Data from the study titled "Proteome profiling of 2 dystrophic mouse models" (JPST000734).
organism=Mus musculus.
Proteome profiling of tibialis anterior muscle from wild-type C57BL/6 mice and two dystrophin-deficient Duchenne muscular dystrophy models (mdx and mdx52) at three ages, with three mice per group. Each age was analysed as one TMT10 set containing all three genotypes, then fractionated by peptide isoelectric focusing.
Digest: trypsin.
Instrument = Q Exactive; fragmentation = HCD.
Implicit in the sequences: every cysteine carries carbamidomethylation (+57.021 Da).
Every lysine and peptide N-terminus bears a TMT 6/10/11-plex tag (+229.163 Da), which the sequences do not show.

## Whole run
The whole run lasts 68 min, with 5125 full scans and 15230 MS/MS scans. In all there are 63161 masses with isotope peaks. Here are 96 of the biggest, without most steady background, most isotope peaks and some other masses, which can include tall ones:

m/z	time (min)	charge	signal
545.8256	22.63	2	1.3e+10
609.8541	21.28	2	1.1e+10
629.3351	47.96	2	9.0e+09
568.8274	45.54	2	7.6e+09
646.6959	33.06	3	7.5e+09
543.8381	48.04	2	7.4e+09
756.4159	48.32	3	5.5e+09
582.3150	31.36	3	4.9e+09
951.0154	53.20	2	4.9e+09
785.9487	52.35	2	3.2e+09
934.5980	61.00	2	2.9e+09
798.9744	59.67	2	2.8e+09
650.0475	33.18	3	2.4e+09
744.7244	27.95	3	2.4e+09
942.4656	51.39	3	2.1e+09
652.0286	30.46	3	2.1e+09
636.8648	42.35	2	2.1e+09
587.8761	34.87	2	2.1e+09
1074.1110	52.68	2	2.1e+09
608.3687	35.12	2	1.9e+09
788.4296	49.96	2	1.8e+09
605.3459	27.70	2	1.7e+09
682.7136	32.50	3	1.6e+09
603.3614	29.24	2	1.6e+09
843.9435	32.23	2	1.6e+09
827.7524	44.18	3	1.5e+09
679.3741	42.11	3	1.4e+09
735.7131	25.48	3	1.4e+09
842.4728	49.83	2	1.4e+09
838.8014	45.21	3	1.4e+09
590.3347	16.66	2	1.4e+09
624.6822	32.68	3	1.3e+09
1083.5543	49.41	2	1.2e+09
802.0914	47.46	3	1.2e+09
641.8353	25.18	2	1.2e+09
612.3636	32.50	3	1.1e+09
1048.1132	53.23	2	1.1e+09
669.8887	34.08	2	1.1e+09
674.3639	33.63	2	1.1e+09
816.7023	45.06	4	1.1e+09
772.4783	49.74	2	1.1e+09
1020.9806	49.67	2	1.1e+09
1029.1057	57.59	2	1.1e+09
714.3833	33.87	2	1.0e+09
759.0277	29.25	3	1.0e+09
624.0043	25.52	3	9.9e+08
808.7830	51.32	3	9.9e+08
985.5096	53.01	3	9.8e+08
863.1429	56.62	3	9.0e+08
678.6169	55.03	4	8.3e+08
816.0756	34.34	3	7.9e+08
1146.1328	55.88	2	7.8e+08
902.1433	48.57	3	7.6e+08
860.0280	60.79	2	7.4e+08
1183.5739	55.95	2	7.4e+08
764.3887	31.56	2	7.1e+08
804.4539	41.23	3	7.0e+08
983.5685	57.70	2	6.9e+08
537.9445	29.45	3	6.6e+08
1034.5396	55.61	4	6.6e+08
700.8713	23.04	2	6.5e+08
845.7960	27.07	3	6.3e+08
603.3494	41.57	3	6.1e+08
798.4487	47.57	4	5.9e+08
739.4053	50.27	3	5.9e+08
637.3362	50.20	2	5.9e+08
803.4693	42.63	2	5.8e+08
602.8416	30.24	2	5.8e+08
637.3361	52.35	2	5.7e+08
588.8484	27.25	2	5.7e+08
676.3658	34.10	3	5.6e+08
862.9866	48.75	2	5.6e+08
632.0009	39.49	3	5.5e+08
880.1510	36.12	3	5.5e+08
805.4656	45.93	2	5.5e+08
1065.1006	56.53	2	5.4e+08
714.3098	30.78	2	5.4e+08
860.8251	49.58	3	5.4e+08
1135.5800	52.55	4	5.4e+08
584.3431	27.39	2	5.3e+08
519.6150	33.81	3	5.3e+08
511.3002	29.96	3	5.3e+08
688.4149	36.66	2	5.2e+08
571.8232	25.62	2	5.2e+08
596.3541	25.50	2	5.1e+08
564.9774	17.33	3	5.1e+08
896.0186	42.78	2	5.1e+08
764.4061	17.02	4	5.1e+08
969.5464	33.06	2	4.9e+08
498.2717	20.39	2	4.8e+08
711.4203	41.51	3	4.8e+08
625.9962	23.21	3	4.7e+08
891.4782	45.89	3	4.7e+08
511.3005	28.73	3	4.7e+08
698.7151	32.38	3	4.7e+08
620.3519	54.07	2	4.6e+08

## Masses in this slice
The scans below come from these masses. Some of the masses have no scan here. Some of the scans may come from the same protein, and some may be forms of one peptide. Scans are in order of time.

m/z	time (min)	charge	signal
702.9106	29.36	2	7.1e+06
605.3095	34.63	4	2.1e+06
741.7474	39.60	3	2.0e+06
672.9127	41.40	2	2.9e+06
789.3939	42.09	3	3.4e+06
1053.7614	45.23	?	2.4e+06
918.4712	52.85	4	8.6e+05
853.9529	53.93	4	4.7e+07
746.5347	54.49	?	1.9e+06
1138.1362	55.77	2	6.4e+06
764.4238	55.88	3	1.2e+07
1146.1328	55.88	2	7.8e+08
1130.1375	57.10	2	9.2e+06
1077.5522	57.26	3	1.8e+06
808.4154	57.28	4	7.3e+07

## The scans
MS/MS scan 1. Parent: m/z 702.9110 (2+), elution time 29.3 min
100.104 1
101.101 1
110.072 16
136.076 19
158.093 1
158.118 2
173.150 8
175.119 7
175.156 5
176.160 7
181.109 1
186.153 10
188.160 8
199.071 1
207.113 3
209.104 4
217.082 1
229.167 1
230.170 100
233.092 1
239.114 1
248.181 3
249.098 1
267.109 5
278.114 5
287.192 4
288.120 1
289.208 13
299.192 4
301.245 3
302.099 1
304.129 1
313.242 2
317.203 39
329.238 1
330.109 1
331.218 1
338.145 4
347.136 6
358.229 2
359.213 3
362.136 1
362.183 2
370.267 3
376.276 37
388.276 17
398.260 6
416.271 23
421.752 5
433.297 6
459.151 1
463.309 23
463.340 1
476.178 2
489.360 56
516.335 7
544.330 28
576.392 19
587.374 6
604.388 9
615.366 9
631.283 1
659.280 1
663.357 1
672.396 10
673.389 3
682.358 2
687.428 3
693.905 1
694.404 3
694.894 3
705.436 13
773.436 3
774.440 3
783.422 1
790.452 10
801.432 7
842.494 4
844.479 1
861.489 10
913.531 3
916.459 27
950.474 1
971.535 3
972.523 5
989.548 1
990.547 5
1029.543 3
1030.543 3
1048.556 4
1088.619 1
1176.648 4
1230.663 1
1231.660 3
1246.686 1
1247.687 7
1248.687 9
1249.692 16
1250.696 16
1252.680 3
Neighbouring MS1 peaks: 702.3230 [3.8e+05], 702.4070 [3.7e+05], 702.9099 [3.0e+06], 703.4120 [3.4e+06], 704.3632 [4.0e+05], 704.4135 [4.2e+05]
Matched peaks:
whole tag 230.170
a1 289.208
internal GED 302.099
b1 317.203
y1 376.276
a2 388.276
b2-H2O 398.260
b2 416.271
y2 489.360
a3 516.335
b3 544.330
a4 587.374
y3 604.388
b4 615.366
p-H2O(2+) 693.905
a6 773.436
b6-H2O 783.422
y5 790.452
b6 801.432
y6 861.489
b7 916.459
y7-H2O 971.535
y7-NH3 972.523
y7 989.548
b8 1029.543
b8+i 1030.543
y8 1088.619
Candidate sequences: {"SVQAGEDLK": 0.99}
From: Titin (Ttn, A2ASS6)

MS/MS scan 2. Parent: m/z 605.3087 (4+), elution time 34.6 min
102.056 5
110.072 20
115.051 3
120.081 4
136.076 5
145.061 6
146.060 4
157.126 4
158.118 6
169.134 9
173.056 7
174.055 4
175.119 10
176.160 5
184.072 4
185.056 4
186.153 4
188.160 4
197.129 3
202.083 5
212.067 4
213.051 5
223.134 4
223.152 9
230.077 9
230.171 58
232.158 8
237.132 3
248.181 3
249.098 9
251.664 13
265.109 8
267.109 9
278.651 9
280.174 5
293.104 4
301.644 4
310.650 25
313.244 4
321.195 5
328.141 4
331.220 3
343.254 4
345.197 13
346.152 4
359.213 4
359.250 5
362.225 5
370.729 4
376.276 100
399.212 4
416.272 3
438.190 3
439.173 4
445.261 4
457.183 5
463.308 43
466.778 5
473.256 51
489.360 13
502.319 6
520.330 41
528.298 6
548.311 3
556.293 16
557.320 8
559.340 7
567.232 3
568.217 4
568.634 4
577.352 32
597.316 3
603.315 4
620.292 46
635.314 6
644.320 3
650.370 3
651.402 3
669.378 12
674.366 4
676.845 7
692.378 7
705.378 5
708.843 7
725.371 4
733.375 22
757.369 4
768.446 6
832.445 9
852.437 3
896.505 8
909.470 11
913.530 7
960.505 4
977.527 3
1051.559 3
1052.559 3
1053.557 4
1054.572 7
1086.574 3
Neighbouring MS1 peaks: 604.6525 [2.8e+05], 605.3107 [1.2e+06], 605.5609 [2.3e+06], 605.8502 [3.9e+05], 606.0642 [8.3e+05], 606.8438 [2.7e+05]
Matched peaks:
imm(E) 102.056
imm(H) 110.072
internal GG 115.051
internal GS 145.061
internal PV-CO 169.134
internal DG 173.056
internal GGS-H2O 184.072
internal PV 197.129
internal GGS 202.083
y2-H2O(2+) 223.152
internal ND 230.077
whole tag 230.171
y2(2+) 232.158
internal HE-H2O 249.098
y3-H2O(2+) 251.664
internal HE 267.109
y4-H2O(2+) 280.174
internal W[+3.9949]H 328.141
b1 345.197
y1-NH3 359.250
y1 376.276
internal W[+3.9949]HE-H2O 439.173
a2 445.261
internal W[+3.9949]HE 457.183
y2 463.308
b2 473.256
y3-H2O 502.319
y3 520.330
b3-CH4SO 556.293
y4-H2O 559.340
y4 577.352
b3 620.292
b8-H2O(2+) 635.314
b8(2+) 644.320
b4-CH4SO 669.378
y5-H2O 674.366
y5 692.378
a4 705.378
b9(2+) 708.843
b4 733.375
b10(2+) 757.369
b5-CH4SO 768.446
b5 832.445
b6-CH4SO 896.505
b6 960.505
b7-CH4SO 1086.574
Candidate sequences: {"DQM[+15.9949]LVQW[+3.9949]HEPVNDGGSK": 0.85}
From: Titin (Ttn, A2ASS6)

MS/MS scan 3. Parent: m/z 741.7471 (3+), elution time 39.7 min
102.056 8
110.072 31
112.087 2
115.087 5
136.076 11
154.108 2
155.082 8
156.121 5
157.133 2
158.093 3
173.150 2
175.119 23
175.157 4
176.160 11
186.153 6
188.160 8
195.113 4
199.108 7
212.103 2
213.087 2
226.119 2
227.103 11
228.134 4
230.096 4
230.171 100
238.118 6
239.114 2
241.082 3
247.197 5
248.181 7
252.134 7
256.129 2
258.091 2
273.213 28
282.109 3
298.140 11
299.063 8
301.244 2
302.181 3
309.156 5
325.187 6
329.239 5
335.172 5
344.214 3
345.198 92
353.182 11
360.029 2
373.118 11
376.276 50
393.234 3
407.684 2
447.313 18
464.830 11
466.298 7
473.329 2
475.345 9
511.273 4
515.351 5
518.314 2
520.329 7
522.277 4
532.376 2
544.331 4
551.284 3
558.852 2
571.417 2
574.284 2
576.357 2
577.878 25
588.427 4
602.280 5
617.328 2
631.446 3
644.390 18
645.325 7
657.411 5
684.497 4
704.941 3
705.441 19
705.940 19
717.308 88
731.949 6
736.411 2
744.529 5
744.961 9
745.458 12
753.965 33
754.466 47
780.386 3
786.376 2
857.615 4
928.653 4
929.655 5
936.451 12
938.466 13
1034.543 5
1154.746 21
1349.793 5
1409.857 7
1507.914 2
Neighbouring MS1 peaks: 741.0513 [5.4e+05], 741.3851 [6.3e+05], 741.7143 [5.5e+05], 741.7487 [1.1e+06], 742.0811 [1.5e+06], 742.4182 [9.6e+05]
Matched peaks:
imm(E) 102.056
imm(R-NH3) 112.087
y1-NH3 158.093
y1 175.119
whole tag 230.171
internal PGT-H2O 238.118
internal PPG 252.134
internal PGT 256.129
internal PEA 298.140
b1 345.198
internal PPGT 353.182
internal PCD 373.118
y6(2+) 464.830
y2-NH3 515.351
y2 532.376
a3 574.284
y8(2+) 577.878
b3 602.280
y3 631.446
y11(2+) 705.441
y11(2+)+i 705.940
b4 717.308
y4 744.529
y12-H2O(2+) 744.961
y12-NH3(2+) 745.458
y12(2+) 753.965
y12(2+)+i 754.466
y5 857.615
y6 928.653
y8 1154.746
y11 1409.857
Candidate sequences: {"DPCDPPGTPEAIIVKR": 0.99}
From: Titin (Ttn, A2ASS6)

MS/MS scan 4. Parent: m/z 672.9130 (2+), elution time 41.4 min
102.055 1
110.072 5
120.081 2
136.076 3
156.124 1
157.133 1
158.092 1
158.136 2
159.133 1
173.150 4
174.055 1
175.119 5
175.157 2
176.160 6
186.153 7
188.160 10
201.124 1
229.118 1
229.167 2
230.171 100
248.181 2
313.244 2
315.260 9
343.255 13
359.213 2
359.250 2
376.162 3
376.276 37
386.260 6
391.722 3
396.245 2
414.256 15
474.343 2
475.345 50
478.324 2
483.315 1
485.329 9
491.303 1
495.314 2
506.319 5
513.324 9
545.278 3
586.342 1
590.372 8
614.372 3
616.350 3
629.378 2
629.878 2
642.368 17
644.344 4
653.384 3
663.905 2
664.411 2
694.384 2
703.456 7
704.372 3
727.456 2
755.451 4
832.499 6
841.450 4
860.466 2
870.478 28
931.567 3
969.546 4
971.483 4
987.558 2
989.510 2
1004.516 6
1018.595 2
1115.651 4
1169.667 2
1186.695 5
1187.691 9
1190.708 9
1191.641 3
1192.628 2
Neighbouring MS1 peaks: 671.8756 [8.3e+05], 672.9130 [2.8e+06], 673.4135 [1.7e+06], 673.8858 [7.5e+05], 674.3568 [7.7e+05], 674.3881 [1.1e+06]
Matched peaks:
imm(E) 102.055
internal VE-CO 201.124
internal VE 229.118
whole tag 230.171
y1-NH3 359.250
y1 376.276
a2 386.260
b2-H2O 396.245
b2 414.256
y2 475.345
a3 485.329
b3-H2O 495.314
b3 513.324
y3 590.372
a4 614.372
b4 642.368
p-H2O(2+) 663.905
p-H2O(2+)+i 664.411
y4 703.456
a5 727.456
b5 755.451
y5 832.499
b6 870.478
y6 931.567
b7 969.546
y7 1018.595
Candidate sequences: {"PSVELDVK": 0.99}
From: Titin (Ttn, A2ASS6)

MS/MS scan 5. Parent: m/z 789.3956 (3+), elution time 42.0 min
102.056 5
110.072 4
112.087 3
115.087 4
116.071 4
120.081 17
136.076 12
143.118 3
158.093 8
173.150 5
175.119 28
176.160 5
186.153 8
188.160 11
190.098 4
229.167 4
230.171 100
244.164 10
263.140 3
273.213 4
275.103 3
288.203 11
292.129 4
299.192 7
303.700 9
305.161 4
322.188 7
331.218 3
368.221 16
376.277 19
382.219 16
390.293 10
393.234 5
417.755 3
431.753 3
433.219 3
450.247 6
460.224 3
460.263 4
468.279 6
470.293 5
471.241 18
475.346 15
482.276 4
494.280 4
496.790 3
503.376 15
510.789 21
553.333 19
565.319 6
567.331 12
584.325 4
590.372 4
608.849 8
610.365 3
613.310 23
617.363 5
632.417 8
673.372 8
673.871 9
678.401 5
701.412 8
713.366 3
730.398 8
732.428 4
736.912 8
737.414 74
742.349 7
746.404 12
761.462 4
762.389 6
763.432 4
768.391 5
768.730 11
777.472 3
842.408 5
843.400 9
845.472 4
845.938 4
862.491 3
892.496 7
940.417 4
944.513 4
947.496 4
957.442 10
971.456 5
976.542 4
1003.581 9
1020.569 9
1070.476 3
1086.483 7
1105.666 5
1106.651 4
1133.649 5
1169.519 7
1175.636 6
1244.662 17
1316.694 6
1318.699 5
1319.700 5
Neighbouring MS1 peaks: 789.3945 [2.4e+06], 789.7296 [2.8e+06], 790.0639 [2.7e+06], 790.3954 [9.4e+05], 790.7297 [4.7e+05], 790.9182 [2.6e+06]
Matched peaks:
imm(E) 102.056
imm(R-NH3) 112.087
imm(F) 120.081
imm(Y) 136.076
y1-NH3 158.093
y1 175.119
whole tag 230.171
b2(2+) 244.164
y2-NH3 305.161
y2 322.188
b1 331.218
b4(2+) 382.219
b5(2+) 431.753
y3-NH3 433.219
y3 450.247
b2-NH3 470.293
b6(2+) 482.276
b7(2+) 510.789
b8(2+) 567.331
y4 613.310
b3-NH3 617.363
y5 742.349
b4-NH3 746.404
b11(2+) 762.389
b4 763.432
y6 843.400
b5-NH3 845.472
b5 862.491
y7 957.442
b7 1020.569
y8 1086.483
b8 1133.649
y9-CH4SO 1169.519
Candidate sequences: {"TRFEVTGLM[+15.9949]ENTEYQFR": 0.99}
From: Titin (Ttn, A2ASS6)

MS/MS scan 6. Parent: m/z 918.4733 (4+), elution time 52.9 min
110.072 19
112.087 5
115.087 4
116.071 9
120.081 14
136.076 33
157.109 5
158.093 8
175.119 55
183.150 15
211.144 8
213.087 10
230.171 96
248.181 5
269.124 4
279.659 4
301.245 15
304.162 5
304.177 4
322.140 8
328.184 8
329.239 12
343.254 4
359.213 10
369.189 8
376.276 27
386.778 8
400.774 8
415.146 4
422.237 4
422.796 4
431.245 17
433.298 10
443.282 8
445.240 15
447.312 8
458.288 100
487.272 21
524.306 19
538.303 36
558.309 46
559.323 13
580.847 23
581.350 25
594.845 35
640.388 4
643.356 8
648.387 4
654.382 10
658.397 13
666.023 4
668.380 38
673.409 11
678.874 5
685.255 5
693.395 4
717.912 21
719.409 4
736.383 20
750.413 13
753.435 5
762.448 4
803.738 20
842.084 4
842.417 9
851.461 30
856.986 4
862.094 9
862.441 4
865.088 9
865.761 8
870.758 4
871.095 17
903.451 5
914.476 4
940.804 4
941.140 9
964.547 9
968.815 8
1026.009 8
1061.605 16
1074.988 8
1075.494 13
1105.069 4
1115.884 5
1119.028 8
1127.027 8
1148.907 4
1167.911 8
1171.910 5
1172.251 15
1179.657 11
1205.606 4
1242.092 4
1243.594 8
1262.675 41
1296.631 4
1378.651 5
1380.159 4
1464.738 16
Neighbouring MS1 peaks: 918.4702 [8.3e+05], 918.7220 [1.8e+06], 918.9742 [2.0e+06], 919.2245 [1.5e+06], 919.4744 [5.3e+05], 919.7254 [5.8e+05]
Matched peaks:
imm(R-NH3) 112.087
imm(F) 120.081
imm(Y) 136.076
y1-H2O 157.109
y1-NH3 158.093
y1 175.119
internal PI-CO 183.150
internal PI 211.144
internal PD 213.087
whole tag 230.171
a1 301.245
y2 304.162
internal TGY 322.140
b1 329.239
internal DRP 369.189
b3(2+) 400.774
internal PDSD 415.146
b2 443.282
b4(2+) 458.288
b5(2+) 538.303
b6(2+) 594.845
b7(2+) 668.380
y5 693.395
b8(2+) 717.912
b14(3+) 736.383
y6 750.413
b9(2+) 753.435
b16(3+) 803.738
y7 851.461
b19(3+) 870.758
b21(3+) 940.804
b21(3+)+i 941.140
y8 964.547
y9 1061.605
y19-NH3(2+) 1074.988
y19-NH3(2+)+i 1075.494
y20(2+) 1119.028
y22(2+) 1242.092
y12 1262.675
b19-H2O(2+) 1296.631
y24(2+) 1378.651
y14 1464.738
Candidate sequences: {"VNKDCIFVAW[+31.9898]DRPDSDGGSPITGYLIER": 0.80}
From: Titin (Ttn, A2ASS6), if the peptide is right

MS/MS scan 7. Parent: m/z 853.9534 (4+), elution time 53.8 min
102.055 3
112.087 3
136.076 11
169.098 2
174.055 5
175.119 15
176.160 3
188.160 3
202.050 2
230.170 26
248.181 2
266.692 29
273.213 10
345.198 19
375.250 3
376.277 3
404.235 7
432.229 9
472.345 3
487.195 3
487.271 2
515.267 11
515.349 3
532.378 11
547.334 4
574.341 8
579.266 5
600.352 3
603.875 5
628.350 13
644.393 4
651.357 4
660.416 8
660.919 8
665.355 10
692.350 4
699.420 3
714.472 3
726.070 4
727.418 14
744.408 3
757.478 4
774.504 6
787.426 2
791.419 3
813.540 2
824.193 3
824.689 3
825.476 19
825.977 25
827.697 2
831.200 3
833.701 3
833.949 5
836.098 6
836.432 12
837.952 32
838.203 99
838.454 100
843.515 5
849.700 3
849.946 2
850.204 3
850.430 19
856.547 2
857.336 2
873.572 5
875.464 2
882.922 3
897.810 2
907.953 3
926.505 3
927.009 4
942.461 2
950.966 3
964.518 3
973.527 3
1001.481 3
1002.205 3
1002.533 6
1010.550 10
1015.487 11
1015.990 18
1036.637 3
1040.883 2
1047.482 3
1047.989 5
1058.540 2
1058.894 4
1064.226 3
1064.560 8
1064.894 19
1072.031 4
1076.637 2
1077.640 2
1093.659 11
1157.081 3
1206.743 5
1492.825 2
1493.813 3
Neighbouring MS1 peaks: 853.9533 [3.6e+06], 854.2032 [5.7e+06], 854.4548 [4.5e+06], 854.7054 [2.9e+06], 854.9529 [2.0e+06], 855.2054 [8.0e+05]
Matched peaks:
imm(E) 102.055
imm(R-NH3) 112.087
imm(Y) 136.076
y1 175.119
whole tag 230.170
y2(2+) 266.692
b1 345.198
a2 404.235
b2 432.229
b3-CH4SO 515.267
y2-NH3 515.349
y2 532.378
y7(2+) 547.334
b3 579.266
y8(2+) 603.875
b4-CH4SO 628.350
y3-NH3 644.393
y9(2+) 660.416
y9(2+)+i 660.919
b4 692.350
y18(3+) 726.070
b5-CH4SO 727.418
y4-NH3 757.478
y4 774.504
b5 791.419
y13(2+) 825.476
y13(2+)+i 825.977
p-CH4SO(4+) 837.952
p-CH4SO(4+)+i 838.203
p-CH4SO(4+)+2i 838.454
p-NH3(4+) 849.700
p-NH3(4+)+i 849.946
p-NH3(4+)+2i 850.204
y5-NH3 856.547
y5 873.572
y15(2+) 926.505
y15(2+)+i 927.009
y17(2+) 1010.550
y6 1036.637
b17(2+) 1047.482
b17(2+)+i 1047.989
y7-NH3 1076.637
y7-NH3+i 1077.640
y7 1093.659
y8 1206.743
Candidate sequences: {"DSM[+15.9949]IVVW[+31.9898]ERPASDGGSEILGYVLEKR": 0.85}
From: Titin (Ttn, A2ASS6)

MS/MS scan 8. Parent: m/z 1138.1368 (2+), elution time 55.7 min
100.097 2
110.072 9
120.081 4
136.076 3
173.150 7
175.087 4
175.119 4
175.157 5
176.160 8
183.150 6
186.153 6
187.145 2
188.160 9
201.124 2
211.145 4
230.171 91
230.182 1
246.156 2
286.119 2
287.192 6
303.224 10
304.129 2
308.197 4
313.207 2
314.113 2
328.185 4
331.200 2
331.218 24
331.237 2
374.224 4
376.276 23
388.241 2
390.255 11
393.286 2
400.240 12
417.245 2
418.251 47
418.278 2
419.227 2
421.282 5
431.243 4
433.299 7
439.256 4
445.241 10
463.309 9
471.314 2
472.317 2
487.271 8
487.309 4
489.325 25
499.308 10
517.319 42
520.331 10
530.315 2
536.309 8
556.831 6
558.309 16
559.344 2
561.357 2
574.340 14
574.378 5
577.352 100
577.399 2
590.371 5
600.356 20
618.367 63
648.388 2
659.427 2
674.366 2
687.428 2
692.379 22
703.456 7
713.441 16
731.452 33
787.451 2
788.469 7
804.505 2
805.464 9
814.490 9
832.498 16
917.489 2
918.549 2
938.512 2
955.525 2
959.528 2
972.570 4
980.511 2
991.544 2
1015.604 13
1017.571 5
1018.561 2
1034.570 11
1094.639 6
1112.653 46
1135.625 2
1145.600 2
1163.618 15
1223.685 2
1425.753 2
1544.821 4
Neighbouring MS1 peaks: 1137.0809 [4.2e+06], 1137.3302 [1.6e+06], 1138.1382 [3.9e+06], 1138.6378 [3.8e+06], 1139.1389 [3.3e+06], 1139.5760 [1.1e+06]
Matched peaks:
internal PL-CO 183.150
internal VT 201.124
internal PL 211.145
whole tag 230.171
internal TW[+15.9949]-H2O 286.119
a1 303.224
internal TW[+15.9949] 304.129
internal PPL 308.197
b1 331.218
y1 376.276
a2 390.255
b2-H2O 400.240
b2 418.251
internal PPLL 421.282
internal PLLD 439.256
y2 463.309
a3 489.325
b3-H2O 499.308
b3 517.319
y3 520.331
internal PPLLD 536.309
y9(2+) 556.831
y4-H2O 559.344
y4 577.352
a4 590.371
b4-H2O 600.356
b4 618.367
y5-H2O 674.366
y5 692.379
a5 703.456
b5-H2O 713.441
b5 731.452
y6-H2O 787.451
a6 804.505
y6 805.464
b6-H2O 814.490
b6 832.498
y7 918.549
y8 1015.604
b7 1034.570
y9-H2O 1094.639
y9 1112.653
a8 1135.625
b8-H2O 1145.600
b8 1163.618
y10-H2O 1223.685
y11-H2O 1425.753
y12 1544.821
Candidate sequences: {"TSVTLTW[+15.9949]EPPLLDGGSK": 0.75}
From: Titin (Ttn, A2ASS6), if the peptide is right

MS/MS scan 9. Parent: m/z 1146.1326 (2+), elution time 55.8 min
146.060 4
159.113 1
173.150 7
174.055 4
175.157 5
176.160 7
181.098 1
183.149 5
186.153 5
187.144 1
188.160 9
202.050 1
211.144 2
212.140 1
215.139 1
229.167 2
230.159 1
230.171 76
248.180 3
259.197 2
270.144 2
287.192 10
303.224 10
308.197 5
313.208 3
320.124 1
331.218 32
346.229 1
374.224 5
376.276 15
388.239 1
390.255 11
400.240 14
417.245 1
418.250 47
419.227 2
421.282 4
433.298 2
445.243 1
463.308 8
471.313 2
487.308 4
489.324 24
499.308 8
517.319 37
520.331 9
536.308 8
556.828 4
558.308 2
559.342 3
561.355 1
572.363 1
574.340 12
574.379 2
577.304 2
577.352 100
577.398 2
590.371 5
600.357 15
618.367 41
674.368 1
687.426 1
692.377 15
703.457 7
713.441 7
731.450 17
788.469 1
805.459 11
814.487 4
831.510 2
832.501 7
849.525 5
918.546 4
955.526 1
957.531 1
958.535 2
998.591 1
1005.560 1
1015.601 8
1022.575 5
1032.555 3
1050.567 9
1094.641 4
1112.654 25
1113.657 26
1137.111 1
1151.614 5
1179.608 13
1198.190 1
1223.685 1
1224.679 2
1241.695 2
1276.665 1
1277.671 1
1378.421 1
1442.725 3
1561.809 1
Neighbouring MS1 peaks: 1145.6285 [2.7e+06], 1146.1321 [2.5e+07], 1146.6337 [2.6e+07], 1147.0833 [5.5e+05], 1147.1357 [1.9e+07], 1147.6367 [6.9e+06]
Matched peaks:
internal PL-CO 183.149
internal TL-CO 187.144
internal PL 211.144
internal TL 215.139
whole tag 230.171
a1 303.224
internal PPL 308.197
internal TW[+31.9898] 320.124
b1 331.218
y1 376.276
a2 390.255
b2-H2O 400.240
b2 418.250
internal PPLL 421.282
y2 463.308
a3 489.324
b3-H2O 499.308
b3 517.319
y3 520.331
internal PPLLD 536.308
y9(2+) 556.828
y4-H2O 559.342
y4 577.352
a4 590.371
b4-H2O 600.357
b4 618.367
y5-H2O 674.368
y5 692.377
a5 703.457
b5-H2O 713.441
b5 731.450
y6 805.459
b6-H2O 814.487
b6 832.501
y7 918.546
y8 1015.601
a7 1022.575
b7-H2O 1032.555
b7 1050.567
y9-H2O 1094.641
y9 1112.654
y9+i 1113.657
a8 1151.614
b8 1179.608
y10-H2O 1223.685
y10-NH3 1224.679
y10 1241.695
b9 1276.665
b9+i 1277.671
Candidate sequences: {"TSVTLTW[+31.9898]EPPLLDGGSK": 0.90}
From: Titin (Ttn, A2ASS6)

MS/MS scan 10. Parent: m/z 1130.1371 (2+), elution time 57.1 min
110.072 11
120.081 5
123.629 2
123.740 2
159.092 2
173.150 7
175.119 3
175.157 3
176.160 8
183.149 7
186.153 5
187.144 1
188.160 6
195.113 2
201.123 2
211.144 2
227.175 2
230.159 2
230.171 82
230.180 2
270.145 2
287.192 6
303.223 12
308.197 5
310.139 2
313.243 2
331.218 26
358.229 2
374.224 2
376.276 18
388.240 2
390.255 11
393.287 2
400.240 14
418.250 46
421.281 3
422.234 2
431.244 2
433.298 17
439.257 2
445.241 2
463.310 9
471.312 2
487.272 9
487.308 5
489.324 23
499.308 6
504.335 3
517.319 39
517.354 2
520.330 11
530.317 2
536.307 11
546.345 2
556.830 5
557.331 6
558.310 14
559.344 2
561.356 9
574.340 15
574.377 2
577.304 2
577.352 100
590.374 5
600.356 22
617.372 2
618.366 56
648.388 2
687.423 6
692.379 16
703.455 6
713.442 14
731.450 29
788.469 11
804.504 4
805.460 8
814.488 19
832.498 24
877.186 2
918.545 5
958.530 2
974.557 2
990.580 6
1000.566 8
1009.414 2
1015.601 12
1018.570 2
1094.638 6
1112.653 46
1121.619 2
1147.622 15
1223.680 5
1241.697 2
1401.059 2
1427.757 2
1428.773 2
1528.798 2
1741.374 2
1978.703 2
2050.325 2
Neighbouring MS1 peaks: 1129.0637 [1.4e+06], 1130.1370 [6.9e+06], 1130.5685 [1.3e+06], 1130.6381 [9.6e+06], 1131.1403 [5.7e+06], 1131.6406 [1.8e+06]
Relative to scan 9, this peptide measures about 31.99 Da lighter. The peaks in common include that scan's y4, y5, y6, y7, y8, y9, y9(2+) and y10. Shifted by that mass: that scan's b7 to 1018.570, b8 to 1147.622.
Matched peaks:
imm(W) 159.092
internal PL-CO 183.149
internal PP 195.113
internal VT 201.123
internal PL 211.144
internal LL 227.175
whole tag 230.171
a1 303.223
internal PPL 308.197
b1 331.218
y1 376.276
a2 390.255
b2-H2O 400.240
b2 418.250
internal PPLL 421.281
internal PLLD 439.257
y2 463.310
a3 489.324
b3-H2O 499.308
b3 517.319
y3 520.330
internal PPLLD 536.307
y9(2+) 556.830
y9(2+)+i 557.331
y4-H2O 559.344
y4 577.352
a4 590.374
b4-H2O 600.356
b4 618.366
y5 692.379
a5 703.455
b5-H2O 713.442
b5 731.450
a6 804.504
y6 805.460
b6-H2O 814.488
b6 832.498
y7 918.545
a7 990.580
b7-H2O 1000.566
y8 1015.601
b7 1018.570
y9-H2O 1094.638
y9 1112.653
p-NH3(2+) 1121.619
b8 1147.622
y10-H2O 1223.680
y10 1241.697
Candidate sequences: {"TSVTLTWEPPLLDGGSK": 0.99}
From: Titin (Ttn, A2ASS6)

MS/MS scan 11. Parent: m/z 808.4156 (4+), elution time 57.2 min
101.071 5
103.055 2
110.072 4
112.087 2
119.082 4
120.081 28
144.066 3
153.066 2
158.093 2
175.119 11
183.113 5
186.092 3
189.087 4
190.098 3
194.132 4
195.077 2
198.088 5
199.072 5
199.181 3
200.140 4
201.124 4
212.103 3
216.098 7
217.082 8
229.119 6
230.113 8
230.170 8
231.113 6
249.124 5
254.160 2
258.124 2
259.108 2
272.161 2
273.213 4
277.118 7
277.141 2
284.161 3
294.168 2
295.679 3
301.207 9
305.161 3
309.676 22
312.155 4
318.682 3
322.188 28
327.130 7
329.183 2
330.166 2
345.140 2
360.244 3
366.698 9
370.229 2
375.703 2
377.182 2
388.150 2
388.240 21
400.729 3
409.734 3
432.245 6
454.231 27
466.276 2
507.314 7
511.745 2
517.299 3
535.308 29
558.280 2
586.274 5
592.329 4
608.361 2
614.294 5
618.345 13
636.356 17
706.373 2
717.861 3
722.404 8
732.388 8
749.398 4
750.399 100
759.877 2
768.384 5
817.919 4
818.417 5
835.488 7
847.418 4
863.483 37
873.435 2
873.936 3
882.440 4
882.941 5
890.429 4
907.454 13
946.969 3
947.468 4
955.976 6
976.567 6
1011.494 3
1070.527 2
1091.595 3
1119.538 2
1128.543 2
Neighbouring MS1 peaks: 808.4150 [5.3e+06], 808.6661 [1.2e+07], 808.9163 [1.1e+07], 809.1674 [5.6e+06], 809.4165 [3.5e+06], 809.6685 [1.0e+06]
Matched peaks:
imm(Q) 101.071
imm(H) 110.072
imm(R-NH3) 112.087
imm(F) 120.081
y1-NH3 158.093
y1 175.119
internal VT-H2O 183.113
internal DT-CO 189.087
internal TN-H2O 198.088
internal DT-H2O 199.072
internal VT 201.124
internal TQ-H2O 212.103
internal TN 216.098
internal DT 217.082
internal ID 229.119
internal TQ 230.113
whole tag 230.170
internal FT-H2O 231.113
internal FT 249.124
internal FE-H2O 259.108
internal TGL 272.161
a1 273.213
internal FE 277.118
internal HR 294.168
b1 301.207
y2-NH3 305.161
internal IDT-H2O 312.155
y2 322.188
internal DTQ-H2O 327.130
internal TNI 329.183
internal IDT 330.166
internal DTQ 345.140
a2 360.244
b2-H2O 370.229
internal TQF 377.182
b2 388.240
y6(2+) 454.231
a3 507.314
y7(2+) 511.745
b3-H2O 517.299
b3 535.308
internal HRYE 586.274
a4 608.361
y4 614.294
b4-H2O 618.345
b4 636.356
y11(2+) 717.861
a5 722.404
b5-H2O 732.388
b5 750.399
y12-NH3(2+) 759.877
y12(2+) 768.384
y13(2+) 817.919
y13(2+)+i 818.417
a6 835.488
b6 863.483
y14-H2O(2+) 873.435
y14-H2O(2+)+i 873.936
y14(2+) 882.440
y14(2+)+i 882.941
y6-NH3 890.429
y6 907.454
y15-H2O(2+) 946.969
y15-NH3(2+) 947.468
y15(2+) 955.976
b7 976.567
y16-NH3(2+) 1011.494
y17(2+) 1070.527
b8 1091.595
Candidate sequences: {"ASFTNIIDTQFEVTGLLEDHRYEFR": 0.99}
From: Titin (Ttn, A2ASS6)

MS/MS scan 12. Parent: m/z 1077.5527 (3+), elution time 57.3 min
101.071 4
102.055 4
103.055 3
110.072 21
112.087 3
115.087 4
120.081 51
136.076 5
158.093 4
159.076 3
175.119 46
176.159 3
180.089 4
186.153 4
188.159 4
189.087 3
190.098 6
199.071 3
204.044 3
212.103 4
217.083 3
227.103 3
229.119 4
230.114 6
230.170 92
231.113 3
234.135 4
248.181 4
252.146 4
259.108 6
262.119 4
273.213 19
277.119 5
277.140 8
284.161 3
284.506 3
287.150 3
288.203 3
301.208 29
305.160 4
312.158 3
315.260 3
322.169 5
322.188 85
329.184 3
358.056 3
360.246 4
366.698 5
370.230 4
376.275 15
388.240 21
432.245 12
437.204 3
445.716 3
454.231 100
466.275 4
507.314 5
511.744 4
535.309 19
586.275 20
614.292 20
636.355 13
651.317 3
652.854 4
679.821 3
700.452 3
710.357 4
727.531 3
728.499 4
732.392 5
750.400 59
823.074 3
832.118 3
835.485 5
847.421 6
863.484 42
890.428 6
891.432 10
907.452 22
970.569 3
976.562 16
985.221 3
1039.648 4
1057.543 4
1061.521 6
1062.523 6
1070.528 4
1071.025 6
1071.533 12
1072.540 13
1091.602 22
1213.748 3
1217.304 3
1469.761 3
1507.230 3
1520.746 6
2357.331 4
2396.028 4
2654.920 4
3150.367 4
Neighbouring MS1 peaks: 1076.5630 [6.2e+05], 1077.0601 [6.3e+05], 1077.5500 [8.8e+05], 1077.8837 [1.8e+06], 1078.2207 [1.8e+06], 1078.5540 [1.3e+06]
The same neutral mass as scan 11, at another charge and at about the same time. The peaks in common include that scan's b8, y1, y2, y4, y6, y6(2+), y7(2+) and y17(2+).
Matched peaks:
imm(Q) 101.071
imm(E) 102.055
imm(H) 110.072
imm(R-NH3) 112.087
imm(F) 120.081
imm(Y) 136.076
y1-NH3 158.093
internal TG 159.076
y1 175.119
internal DT-CO 189.087
internal DT-H2O 199.071
internal TQ-H2O 212.103
internal DT 217.083
internal ID 229.119
internal TQ 230.114
whole tag 230.170
internal FE-H2O 259.108
a1 273.213
internal FE 277.119
b1 301.208
y2-NH3 305.160
y2 322.188
internal TNI 329.184
a2 360.246
b2-H2O 370.230
b2 388.240
y6-NH3(2+) 445.716
y6(2+) 454.231
a3 507.314
y7(2+) 511.744
b3 535.309
internal HRYE 586.275
y4 614.292
b4 636.355
b5-H2O 732.392
b5 750.400
a6 835.485
b6 863.484
y6-NH3 890.428
y6 907.452
b7 976.562
y17-H2O(2+) 1061.521
y17(2+) 1070.528
y17(2+)+i 1071.025
y17(2+)+2i 1071.533
b8 1091.602
Candidate sequences: {"ASFTNIIDTQFEVTGLLEDHRYEFR": 0.99}
From: Titin (Ttn, A2ASS6)

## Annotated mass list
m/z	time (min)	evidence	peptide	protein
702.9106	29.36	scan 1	SVQAGEDLK	Ttn
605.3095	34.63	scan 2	DQM[+15.9949]LVQW[+3.9949]HEPVNDGGSK	Ttn
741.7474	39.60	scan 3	DPCDPPGTPEAIIVKR	Ttn
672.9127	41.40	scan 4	PSVELDVK	Ttn
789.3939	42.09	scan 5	TRFEVTGLM[+15.9949]ENTEYQFR	Ttn
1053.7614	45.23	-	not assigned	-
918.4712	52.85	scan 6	VNKDCIFVAW[+31.9898]DRPDSDGGSPITGYLIER (uncertain)	Ttn, if the peptide is right
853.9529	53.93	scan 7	DSM[+15.9949]IVVW[+31.9898]ERPASDGGSEILGYVLEKR	Ttn
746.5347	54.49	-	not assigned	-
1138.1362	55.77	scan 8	TSVTLTW[+15.9949]EPPLLDGGSK (uncertain)	Ttn, if the peptide is right
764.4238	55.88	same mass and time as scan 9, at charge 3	TSVTLTW[+31.9898]EPPLLDGGSK	Ttn
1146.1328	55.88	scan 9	TSVTLTW[+31.9898]EPPLLDGGSK	Ttn
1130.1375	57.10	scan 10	TSVTLTWEPPLLDGGSK	Ttn
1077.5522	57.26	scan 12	ASFTNIIDTQFEVTGLLEDHRYEFR	Ttn
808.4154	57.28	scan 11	ASFTNIIDTQFEVTGLLEDHRYEFR	Ttn

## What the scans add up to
- Scans 1, 2, 3, 4, 5, 7, 9, 10, 11 and 12: 8 peptides of Titin (Ttn, A2ASS6). These scans cover residues 19297-19304, 21436-21452, 23755-23771, 24277-24301, 24540-24565, 25308-25323, 26111-26119 and 26308-26324 of its 35213 residues. Scans 6 and 8 may belong here too.